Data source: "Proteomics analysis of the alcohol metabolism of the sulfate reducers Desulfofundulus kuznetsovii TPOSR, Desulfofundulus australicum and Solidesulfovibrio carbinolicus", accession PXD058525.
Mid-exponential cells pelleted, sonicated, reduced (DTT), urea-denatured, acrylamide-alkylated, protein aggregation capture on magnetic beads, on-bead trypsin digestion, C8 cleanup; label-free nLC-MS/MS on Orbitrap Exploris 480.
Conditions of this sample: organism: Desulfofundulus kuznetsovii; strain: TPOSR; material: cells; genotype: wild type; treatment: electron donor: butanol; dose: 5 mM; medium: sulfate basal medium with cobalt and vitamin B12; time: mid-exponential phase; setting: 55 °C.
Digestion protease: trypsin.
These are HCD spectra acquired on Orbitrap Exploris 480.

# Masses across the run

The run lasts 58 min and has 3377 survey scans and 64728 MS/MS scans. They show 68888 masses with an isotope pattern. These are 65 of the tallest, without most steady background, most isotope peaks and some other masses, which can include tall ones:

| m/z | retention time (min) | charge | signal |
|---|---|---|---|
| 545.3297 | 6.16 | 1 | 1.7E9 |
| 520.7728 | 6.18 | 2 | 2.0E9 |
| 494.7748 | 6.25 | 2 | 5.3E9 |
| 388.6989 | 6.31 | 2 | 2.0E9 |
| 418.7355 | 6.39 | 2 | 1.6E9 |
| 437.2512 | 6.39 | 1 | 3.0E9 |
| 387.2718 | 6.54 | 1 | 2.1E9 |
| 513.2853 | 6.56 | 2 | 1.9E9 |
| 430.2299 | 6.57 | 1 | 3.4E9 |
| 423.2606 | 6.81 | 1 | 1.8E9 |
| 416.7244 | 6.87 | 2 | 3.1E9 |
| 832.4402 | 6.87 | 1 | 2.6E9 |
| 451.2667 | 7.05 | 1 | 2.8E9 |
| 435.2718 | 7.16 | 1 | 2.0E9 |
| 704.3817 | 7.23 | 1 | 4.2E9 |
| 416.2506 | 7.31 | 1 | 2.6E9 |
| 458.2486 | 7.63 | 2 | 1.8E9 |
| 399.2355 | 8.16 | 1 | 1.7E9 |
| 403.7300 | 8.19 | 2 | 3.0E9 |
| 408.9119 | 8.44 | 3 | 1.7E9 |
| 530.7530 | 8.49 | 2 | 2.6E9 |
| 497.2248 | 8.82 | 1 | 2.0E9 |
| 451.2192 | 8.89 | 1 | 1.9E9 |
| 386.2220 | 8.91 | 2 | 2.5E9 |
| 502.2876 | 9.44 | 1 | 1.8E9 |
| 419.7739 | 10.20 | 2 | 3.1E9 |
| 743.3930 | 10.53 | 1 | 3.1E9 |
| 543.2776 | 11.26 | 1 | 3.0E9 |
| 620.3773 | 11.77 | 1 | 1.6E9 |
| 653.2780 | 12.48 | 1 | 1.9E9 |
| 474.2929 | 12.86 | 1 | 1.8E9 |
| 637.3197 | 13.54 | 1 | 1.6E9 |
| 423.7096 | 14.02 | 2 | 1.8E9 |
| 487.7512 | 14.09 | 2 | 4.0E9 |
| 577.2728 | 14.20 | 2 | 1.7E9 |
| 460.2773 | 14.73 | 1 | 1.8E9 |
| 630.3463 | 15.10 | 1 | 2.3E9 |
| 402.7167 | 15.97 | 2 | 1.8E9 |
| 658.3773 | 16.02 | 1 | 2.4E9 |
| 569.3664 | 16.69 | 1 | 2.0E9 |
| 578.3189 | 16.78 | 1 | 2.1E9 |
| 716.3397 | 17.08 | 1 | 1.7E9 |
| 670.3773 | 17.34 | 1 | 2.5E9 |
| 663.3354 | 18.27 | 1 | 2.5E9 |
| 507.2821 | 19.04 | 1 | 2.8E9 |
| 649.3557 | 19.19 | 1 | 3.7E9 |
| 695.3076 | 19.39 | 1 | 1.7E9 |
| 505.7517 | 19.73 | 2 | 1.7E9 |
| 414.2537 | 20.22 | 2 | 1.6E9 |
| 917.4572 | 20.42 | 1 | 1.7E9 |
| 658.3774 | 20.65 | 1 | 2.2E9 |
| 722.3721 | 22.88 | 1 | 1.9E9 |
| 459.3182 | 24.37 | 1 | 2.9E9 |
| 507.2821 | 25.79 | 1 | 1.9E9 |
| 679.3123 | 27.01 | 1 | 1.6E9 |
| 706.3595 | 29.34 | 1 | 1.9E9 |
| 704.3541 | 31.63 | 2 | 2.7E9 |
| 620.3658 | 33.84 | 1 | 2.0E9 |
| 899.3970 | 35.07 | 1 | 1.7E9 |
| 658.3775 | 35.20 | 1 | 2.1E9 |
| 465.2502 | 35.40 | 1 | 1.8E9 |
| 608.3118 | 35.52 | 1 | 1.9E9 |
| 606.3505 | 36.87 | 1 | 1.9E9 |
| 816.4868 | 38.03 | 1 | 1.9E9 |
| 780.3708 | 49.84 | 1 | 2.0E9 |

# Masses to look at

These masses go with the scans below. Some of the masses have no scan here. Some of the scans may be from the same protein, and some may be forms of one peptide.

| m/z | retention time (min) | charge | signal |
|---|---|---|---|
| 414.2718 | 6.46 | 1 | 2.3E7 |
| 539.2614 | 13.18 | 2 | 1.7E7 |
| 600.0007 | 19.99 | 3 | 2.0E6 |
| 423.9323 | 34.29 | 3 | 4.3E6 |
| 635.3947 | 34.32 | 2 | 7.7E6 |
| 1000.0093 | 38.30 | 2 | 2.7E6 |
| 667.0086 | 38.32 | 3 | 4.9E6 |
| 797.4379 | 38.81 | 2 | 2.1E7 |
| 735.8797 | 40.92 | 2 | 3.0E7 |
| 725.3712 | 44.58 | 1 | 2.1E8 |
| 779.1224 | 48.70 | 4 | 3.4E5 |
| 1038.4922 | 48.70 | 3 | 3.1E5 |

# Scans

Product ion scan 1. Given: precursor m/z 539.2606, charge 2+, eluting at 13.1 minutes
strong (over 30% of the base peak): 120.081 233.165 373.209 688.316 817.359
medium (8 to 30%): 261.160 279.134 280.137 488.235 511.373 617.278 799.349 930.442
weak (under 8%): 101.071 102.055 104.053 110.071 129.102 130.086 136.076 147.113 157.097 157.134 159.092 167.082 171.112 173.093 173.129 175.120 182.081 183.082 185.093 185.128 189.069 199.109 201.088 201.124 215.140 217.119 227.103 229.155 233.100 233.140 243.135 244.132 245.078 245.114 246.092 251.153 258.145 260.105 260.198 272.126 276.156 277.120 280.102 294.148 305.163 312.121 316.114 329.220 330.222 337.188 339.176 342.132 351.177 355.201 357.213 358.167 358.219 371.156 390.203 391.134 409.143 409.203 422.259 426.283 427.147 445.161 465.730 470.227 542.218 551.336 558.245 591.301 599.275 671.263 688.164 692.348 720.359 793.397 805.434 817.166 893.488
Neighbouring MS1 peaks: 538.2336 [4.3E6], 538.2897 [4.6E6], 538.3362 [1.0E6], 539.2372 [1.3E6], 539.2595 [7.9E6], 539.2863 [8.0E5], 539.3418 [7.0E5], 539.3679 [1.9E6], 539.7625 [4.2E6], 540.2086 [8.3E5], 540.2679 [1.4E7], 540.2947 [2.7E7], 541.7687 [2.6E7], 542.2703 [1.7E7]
Top hit: FLEAEDPEK 99%
Assignments: 817.359 y7+, 233.165 a2+, 120.081 F immonium, 373.209 y3+, 688.316 y6+, 261.160 b2+, 799.349 y7-H2O+, 930.442 y8+, 488.235 y4+, 617.278 y5+, 258.145 y2-H2O+, 129.102 y1-H2O+, 147.113 y1+, 227.103 int. PE, 390.203 b3+, 215.140 int. LE-CO, 243.135 int. LE, 355.201 y3-H2O+, 102.055 E immonium, 342.132 int. EDP, 199.109 int. PE-CO, 130.086 y1-NH3+, 276.156 y2+, 470.227 y4-H2O+, 201.088 int. EA, 465.730 y8++, 245.078 int. ED, 316.114 int. AED, 173.093 int. EA-CO

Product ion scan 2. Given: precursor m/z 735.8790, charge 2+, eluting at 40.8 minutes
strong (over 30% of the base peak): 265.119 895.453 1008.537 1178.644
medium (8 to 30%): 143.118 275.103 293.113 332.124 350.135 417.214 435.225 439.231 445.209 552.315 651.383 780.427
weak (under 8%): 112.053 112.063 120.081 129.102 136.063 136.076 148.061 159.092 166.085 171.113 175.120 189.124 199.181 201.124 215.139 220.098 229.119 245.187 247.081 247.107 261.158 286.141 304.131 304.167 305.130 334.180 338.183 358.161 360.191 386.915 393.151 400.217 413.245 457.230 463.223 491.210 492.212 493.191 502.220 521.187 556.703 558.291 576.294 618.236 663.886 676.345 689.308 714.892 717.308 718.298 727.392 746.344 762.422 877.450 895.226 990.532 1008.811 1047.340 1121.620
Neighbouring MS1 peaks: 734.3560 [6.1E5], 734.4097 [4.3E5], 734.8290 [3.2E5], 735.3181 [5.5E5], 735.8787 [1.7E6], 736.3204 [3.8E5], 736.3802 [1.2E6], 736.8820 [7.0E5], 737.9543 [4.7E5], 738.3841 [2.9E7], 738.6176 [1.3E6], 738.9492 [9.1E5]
Top hit: EYGIIDEVLTYR 99%
Assignments: 1008.537 y8+, 895.453 y7+, 1178.644 y10+, 265.119 a2+, 350.135 b3+, 780.427 y6+, 275.103 b2-H2O+, 552.315 y4+, 651.383 y5+, 439.231 y3+, 445.209 b4-H2O+, 143.118 int. GI-CO, 435.225 a4+, 293.113 b2+, 332.124 b3-H2O+, 136.076 Y immonium, 463.223 b4+, 1121.620 y9+, 175.120 y1+, 457.230 int. IDEV, 229.119 int. ID, 338.183 y2+, 558.291 b5-H2O+, 215.139 int. LT, 358.161 int. IDE, 762.422 y6-H2O+, 877.450 y7-H2O+, 990.532 y8-H2O+, 201.124 int. ID-CO, 171.113 int. GI

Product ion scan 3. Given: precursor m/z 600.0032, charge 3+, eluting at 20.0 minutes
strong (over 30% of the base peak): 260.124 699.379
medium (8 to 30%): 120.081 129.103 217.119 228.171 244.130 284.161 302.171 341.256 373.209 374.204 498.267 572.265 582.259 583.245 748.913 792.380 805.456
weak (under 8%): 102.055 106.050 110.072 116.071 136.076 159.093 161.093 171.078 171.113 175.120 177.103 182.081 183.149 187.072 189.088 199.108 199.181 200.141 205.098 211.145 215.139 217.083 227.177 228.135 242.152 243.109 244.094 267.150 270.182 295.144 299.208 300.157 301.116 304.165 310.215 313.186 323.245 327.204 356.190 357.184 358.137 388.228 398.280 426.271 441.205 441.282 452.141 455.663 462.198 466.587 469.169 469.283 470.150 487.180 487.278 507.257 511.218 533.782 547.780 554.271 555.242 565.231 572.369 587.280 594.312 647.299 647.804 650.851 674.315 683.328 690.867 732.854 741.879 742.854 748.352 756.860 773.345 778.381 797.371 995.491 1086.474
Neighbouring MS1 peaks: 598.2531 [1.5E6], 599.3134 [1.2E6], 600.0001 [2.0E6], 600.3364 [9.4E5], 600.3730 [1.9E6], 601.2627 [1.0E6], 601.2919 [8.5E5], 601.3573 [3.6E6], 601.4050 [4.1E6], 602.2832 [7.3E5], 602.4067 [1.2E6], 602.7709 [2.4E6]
Top hit: STLVPIVVEQTNRGER 90%
Assignments: 699.379 y12++, 284.161 b3-H2O+, 805.456 y14++, 748.913 y13++, 302.171 b3+, 594.312 y10++, 690.867 y12-NH3++, 175.120 y1+, 189.088 b2+, 650.851 y11++, 102.055 E immonium, 161.093 a2+, 304.165 y2+, 171.078 b2-H2O+, 310.215 int. LVP

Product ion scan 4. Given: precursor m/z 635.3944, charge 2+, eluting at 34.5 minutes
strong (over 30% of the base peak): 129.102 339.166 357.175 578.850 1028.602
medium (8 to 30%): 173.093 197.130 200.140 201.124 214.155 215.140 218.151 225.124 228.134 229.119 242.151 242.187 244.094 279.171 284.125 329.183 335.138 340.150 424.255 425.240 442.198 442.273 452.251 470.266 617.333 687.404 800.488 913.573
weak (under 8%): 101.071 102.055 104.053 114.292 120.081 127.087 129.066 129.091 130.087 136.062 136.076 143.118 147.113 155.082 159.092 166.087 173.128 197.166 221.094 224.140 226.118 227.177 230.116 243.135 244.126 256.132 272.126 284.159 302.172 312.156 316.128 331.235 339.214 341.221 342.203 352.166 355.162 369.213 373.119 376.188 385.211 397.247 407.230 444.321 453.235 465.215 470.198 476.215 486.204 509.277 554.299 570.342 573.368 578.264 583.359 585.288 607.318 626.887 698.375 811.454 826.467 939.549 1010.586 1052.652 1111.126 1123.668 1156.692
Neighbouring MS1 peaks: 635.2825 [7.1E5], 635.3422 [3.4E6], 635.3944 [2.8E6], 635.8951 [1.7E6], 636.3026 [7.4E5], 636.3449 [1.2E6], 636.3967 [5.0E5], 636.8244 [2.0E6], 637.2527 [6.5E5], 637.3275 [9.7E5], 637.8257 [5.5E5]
Top hit: IKDILNELLAK 99%
Assignments: 357.175 int. LNE, 129.102 y1-H2O+, 1028.602 y9+, 339.166 int. LNE-H2O, 578.850 y10++, 800.488 y7+, 687.404 y6+, 913.573 y8+, 200.140 y2-H2O+, 201.124 y2-NH3+, 242.187 b2+, 218.151 y2+, 331.235 y3+, 147.113 y1+, 939.549 b8+, 342.203 int. DIL, 130.087 y1-NH3+, 570.342 y10-NH3++, 1156.692 y10+, 826.467 b7+, 444.321 y4+, 573.368 y5+, 1052.652 b9+, 1010.586 y9-H2O+, 102.055 E immonium, 626.887 p-NH3++, 1123.668 b10+, 341.221 int. ILN

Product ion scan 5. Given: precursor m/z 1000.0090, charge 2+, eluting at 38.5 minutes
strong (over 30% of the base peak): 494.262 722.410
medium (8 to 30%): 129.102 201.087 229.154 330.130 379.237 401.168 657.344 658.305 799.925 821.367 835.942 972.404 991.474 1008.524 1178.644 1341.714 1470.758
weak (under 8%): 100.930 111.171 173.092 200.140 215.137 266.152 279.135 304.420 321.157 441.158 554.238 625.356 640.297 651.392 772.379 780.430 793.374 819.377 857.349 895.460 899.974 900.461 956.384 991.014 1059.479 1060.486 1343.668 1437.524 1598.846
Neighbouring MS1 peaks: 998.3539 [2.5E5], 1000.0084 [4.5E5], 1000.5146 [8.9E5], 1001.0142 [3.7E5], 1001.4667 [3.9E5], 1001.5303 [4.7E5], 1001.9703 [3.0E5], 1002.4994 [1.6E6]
Compared with scan 2, this peptide measures about 528.26 Da heavier. The peaks in common include scan 2's y5+, y6+, y7+, y8+ and y10+. Shifted by that mass: that scan's b2+ to 821.367 (b7+ here), b4+ to 991.474 (b9+ here).
Top hit: AEEAKEYGIIDEVLTYR 99%
Assignments: 1178.644 y10+, 1341.714 y11+, 1008.524 y8+, 1470.758 y12+, 658.305 b6+, 330.130 b3+, 201.087 b2+, 799.925 y13++, 991.474 b9+, 401.168 b4+, 821.367 b7+, 640.297 b6-H2O+, 895.460 y7+, 772.379 b14-NH3++, 899.974 y15++, 991.014 p-H2O++, 780.430 y6+, 651.392 y5+, 1598.846 y13+, 173.092 a2+, 200.140 int. AK, 793.374 a7+, 321.157 y2-NH3+

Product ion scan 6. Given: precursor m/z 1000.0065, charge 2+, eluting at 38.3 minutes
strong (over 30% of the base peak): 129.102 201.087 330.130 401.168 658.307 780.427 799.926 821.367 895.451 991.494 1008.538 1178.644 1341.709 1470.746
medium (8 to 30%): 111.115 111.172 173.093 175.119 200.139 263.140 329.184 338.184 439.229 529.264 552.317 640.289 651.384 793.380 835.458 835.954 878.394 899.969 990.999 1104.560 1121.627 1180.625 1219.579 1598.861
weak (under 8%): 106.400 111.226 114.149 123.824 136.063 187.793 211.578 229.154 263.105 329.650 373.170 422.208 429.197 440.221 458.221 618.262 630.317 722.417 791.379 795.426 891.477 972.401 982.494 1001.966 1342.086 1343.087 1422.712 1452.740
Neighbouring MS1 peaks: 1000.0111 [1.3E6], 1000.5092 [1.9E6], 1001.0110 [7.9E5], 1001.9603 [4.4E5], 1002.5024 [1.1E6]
The same precursor as scan 5 and at about the same time. Shared peaks include scan 5's y7+, y8+, y10+, y11+, y12+, y13+, y13++ and y15++.
Top hit: AEEAKEYGIIDEVLTYR 99%
Assignments: 1178.644 y10+, 1341.709 y11+, 1470.746 y12+, 658.307 b6+, 1008.538 y8+, 330.130 b3+, 401.168 b4+, 201.087 b2+, 991.494 p-NH3++, 799.926 y13++, 895.451 y7+, 780.427 y6+, 821.367 b7+, 200.139 int. AK, 439.229 y3+, 529.264 b5+, 640.289 b6-H2O+, 1121.627 y9+, 552.317 y4+, 899.969 y15++, 990.999 p-H2O++, 651.384 y5+, 878.394 b8+, 1598.861 y13+, 173.093 a2+, 329.184 int. EAK, 1104.560 b10+, 338.184 y2+, 793.380 a7+, 175.119 y1+, 1219.579 b11+, 1452.740 y12-H2O+, 422.208 y3-NH3+, 373.170 a4+

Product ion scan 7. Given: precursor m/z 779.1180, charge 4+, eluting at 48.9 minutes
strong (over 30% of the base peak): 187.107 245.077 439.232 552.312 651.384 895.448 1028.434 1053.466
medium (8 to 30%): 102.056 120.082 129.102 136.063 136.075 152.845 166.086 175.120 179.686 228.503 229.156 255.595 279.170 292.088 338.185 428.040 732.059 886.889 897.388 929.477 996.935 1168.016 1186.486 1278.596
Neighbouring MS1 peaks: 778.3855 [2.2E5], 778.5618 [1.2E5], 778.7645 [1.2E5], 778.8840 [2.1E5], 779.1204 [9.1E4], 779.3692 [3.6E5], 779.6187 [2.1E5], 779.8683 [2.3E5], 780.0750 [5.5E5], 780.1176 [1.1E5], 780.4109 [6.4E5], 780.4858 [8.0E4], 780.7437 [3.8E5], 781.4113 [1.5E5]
Against scan 6, the neutral mass is about 1114.44 Da heavier. Shared peaks include that scan's y1+, y2+, y3+, y4+, y5+ and y7+.
Top hit: DTDRDFFMSAEEAKEYGIIDEVLTYR 90%
Assignments: 552.312 y4+, 895.448 y7+, 439.232 y3+, 651.384 y5+, 1028.434 b8+, 1053.466 b18++, 245.077 int. DE, 886.889 b15++, 897.388 b7+, 1186.486 b10+, 996.935 b17++, 175.120 y1+, 120.082 F immonium, 136.075 Y immonium, 338.185 y2+, 102.056 E immonium

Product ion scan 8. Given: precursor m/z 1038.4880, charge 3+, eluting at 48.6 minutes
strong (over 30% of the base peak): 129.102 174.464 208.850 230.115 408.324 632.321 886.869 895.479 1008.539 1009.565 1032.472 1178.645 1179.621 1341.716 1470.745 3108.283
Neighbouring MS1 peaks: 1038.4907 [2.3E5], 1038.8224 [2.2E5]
Compared with scan 5, the neutral mass is about 1114.44 Da heavier. The peaks in common include scan 5's y8+, y10+, y11+ and y12+.
Top hit: DTDRDFFMSAEEAKEYGIIDEVLTYR 60%
Assignments: 886.869 b15++, 1178.645 y10+, 1341.716 y11+, 1470.745 y12+, 1008.539 y8+, 1032.472 p-H2O+++

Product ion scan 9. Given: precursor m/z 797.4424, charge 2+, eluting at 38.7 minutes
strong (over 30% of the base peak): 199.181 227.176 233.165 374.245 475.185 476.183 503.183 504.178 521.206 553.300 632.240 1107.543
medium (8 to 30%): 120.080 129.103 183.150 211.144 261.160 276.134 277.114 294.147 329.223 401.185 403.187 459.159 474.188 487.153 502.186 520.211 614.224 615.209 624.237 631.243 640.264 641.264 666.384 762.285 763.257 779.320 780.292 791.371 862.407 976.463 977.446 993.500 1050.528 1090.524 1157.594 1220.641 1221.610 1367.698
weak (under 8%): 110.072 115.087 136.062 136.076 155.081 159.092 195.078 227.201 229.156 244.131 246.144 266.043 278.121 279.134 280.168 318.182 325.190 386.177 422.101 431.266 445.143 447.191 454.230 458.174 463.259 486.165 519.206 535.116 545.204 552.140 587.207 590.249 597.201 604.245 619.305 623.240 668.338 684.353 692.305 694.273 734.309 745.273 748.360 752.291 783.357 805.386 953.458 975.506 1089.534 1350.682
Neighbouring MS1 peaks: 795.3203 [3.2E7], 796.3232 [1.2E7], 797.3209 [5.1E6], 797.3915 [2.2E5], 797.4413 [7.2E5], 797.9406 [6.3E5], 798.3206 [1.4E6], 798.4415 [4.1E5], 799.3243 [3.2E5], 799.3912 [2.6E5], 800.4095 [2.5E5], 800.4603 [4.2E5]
Top hit: IIFIGGPIDDHVANL 90%
Assignments: 227.176 b2+, 1107.543 y11+, 374.245 b3+, 199.181 a2+, 1367.698 y13+, 1050.528 y10+, 120.080 F immonium, 1220.641 y12+, 993.500 y9+, 1090.524 y11-NH3+, 976.463 y9-NH3+, 1089.534 y11-H2O+, 668.338 y6+, 325.190 int. IGGP, 431.266 int. IFIG, 246.144 y2+, 783.357 y7+, 684.353 y13++, 110.072 H immonium, 318.182 int. FIG, 1350.682 y13-NH3+

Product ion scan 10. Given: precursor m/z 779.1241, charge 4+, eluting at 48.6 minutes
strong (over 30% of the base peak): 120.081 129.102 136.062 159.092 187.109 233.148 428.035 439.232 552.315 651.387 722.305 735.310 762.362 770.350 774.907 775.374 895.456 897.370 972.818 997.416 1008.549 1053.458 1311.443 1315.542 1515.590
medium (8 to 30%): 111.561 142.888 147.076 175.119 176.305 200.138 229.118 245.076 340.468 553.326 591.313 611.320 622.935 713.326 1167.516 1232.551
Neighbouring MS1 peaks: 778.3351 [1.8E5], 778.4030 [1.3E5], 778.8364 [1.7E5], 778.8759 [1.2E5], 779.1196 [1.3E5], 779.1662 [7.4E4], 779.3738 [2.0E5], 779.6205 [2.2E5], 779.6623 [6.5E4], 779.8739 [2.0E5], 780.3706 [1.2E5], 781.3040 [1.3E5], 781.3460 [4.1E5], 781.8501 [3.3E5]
The same precursor as scan 7 and at about the same time. Recurring here: scan 7's b7+, b18++, y1+, y3+, y4+, y5+ and y7+.
Top hit: DTDRDFFMSAEEAKEYGIIDEVLTYR 90%
Assignments: 552.315 y4+, 895.456 y7+, 439.232 y3+, 651.387 y5+, 1315.542 b11+, 897.370 b7+, 120.081 F immonium, 1515.590 b13+, 1008.549 y8+, 1053.458 b18++, 1167.516 b20++, 175.119 y1+

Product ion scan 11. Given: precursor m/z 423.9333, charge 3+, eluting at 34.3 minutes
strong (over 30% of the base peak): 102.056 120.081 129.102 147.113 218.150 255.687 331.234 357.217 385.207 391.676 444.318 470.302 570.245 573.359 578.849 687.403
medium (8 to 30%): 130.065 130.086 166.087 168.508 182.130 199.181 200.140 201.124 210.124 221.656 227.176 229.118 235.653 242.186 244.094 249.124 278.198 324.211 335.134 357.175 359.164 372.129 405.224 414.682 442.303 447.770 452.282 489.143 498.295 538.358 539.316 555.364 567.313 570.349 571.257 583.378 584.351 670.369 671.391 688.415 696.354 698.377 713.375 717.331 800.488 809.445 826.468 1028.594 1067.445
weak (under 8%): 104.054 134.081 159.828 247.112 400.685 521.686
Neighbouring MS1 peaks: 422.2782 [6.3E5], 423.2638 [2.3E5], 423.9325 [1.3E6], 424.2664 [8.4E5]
The same neutral mass as scan 4, in a different charge state and at about the same time. The peaks in common include scan 4's y2+, y3+, y4+, y5+, y6+, y7+, y9+ and y10++.
Top hit: IKDILNELLAK 99%
Assignments: 331.234 y3+, 218.150 y2+, 687.403 y6+, 129.102 y1-H2O+, 444.318 y4+, 470.302 b4+, 573.359 y5+, 147.113 y1+, 578.849 y10++, 357.217 b3+, 102.056 E immonium, 442.303 a4+, 357.175 int. LNE, 130.086 y1-NH3+, 201.124 y2-NH3+, 670.369 y6-NH3+, 826.468 b7+, 244.094 int. NE, 809.445 b7-NH3+, 583.378 b5+, 242.186 b2+, 1028.594 y9+, 229.118 int. DI, 405.224 b7-NH3++, 800.488 y7+, 199.181 int. IL-CO, 227.176 int. IL, 235.653 b4++, 200.140 y2-H2O+, 452.282 b4-H2O+

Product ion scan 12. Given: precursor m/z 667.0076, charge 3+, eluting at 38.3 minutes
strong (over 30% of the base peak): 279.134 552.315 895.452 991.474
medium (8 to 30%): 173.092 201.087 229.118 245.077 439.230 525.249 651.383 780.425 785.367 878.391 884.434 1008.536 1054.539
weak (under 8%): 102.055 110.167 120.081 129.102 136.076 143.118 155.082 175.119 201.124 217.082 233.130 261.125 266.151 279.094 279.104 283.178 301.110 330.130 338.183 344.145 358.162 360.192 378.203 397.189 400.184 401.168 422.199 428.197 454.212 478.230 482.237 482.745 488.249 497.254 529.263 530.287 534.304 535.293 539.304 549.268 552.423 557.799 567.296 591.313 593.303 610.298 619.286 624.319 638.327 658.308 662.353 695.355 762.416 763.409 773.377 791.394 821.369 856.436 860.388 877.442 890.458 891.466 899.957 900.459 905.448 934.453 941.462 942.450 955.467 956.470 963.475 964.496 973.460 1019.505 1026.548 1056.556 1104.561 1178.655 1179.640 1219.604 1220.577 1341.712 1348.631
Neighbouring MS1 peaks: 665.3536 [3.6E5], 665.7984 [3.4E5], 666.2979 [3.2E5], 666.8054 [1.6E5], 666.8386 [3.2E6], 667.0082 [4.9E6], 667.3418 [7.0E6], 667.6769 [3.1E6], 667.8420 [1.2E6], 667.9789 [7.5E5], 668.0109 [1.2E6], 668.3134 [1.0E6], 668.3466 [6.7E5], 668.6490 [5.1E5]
Same neutral mass as scan 5, in a different charge state and at about the same time. The peaks in common include that scan's b9+, y5+, y6+, y7+, y8+, y10+, y11+ and y15++.
Top hit: AEEAKEYGIIDEVLTYR 99%
Assignments: 895.452 y7+, 552.315 y4+, 991.474 b9+, 439.230 y3+, 651.383 y5+, 878.391 b8+, 780.425 y6+, 1008.536 y8+, 201.087 b2+, 173.092 a2+, 245.077 int. DE, 229.118 int. ID, 338.183 y2+, 102.055 E immonium, 175.119 y1+, 358.162 int. IDE, 821.369 b7+, 610.298 b11++, 1348.631 b12+, 1104.561 b10+, 658.308 b6+, 877.442 y7-H2O+, 963.475 a9+, 330.130 b3+, 201.124 int. ID-CO, 662.353 y11-H2O++, 344.145 int. DEV, 360.192 int. LTY-H2O, 136.076 Y immonium, 401.168 b4+, 762.416 y6-H2O+, 973.460 b9-H2O+, 378.203 int. LTY, 422.199 y3-NH3+, 535.293 y4-NH3+, 900.459 y15++ isotope, 217.082 int. DE-CO, 529.263 b5+, 478.230 int. KEYG, 1178.655 y10+, 860.388 b8-H2O+, 1341.712 y11+, 964.496 y16++, 899.957 y15++, 534.304 y4-H2O+

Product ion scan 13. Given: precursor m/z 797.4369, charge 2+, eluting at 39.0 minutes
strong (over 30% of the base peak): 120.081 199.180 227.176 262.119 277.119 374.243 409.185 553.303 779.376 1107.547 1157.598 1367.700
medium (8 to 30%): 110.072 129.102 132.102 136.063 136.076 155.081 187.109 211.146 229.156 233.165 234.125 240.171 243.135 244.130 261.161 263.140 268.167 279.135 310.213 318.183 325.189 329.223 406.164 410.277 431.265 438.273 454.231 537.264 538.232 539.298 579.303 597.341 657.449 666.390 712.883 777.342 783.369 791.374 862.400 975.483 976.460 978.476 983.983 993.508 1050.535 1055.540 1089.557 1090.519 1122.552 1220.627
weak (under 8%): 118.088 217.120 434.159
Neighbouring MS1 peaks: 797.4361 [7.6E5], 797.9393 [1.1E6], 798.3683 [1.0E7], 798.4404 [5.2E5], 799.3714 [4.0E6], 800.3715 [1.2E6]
The same precursor as scan 9 and at about the same time. Shared peaks include that scan's b2+, b3+, y7+, y9+, y10+, y11+, y12+ and y13+.
Top hit: IIFIGGPIDDHVANL 99%
Assignments: 1107.547 y11+, 227.176 b2+, 374.243 b3+, 120.081 F immonium, 553.303 y5+, 199.180 a2+, 1367.700 y13+, 233.165 int. IF-CO, 993.508 y9+, 1050.535 y10+, 1220.627 y12+, 325.189 int. IGGP, 976.460 y9-NH3+, 155.081 int. GP, 975.483 y9-H2O+, 783.369 y7+, 268.167 int. GPI, 211.146 int. PI, 1090.519 y11-NH3+, 261.161 int. IF, 110.072 H immonium, 431.265 int. IFIG, 132.102 y1+, 318.183 int. FIG

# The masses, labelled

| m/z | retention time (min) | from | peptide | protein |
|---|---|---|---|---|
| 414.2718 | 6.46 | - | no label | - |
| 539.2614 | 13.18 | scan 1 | FLEAEDPEK | clpP |
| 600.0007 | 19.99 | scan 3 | STLVPIVVEQTNRGER | clpP |
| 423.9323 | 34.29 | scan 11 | IKDILNELLAK | clpP |
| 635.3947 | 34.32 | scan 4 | IKDILNELLAK | clpP |
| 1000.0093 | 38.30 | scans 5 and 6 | AEEAKEYGIIDEVLTYR | clpP |
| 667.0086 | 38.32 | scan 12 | AEEAKEYGIIDEVLTYR | clpP |
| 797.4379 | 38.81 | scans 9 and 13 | IIFIGGPIDDHVANL | clpP |
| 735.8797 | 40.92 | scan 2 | EYGIIDEVLTYR | clpP |
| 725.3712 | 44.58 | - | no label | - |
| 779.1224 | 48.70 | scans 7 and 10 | DTDRDFFMSAEEAKEYGIIDEVLTYR | clpP |
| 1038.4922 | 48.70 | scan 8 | DTDRDFFMSAEEAKEYGIIDEVLTYR (uncertain) | clpP, if the peptide is right |

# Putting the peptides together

- Scans 1, 2, 3, 4, 5, 6, 7, 9, 10, 11, 12 and 13: 7 peptides of ATP-dependent Clp protease proteolytic subunit (clpP, A0A1M6IYQ1, Desulfofundulus thermosubterraneus). These scans cover residues 2-17, 30-44, 51-59, 147-157 and 169-194 of its 197 residues. Scan 8 may belong here too.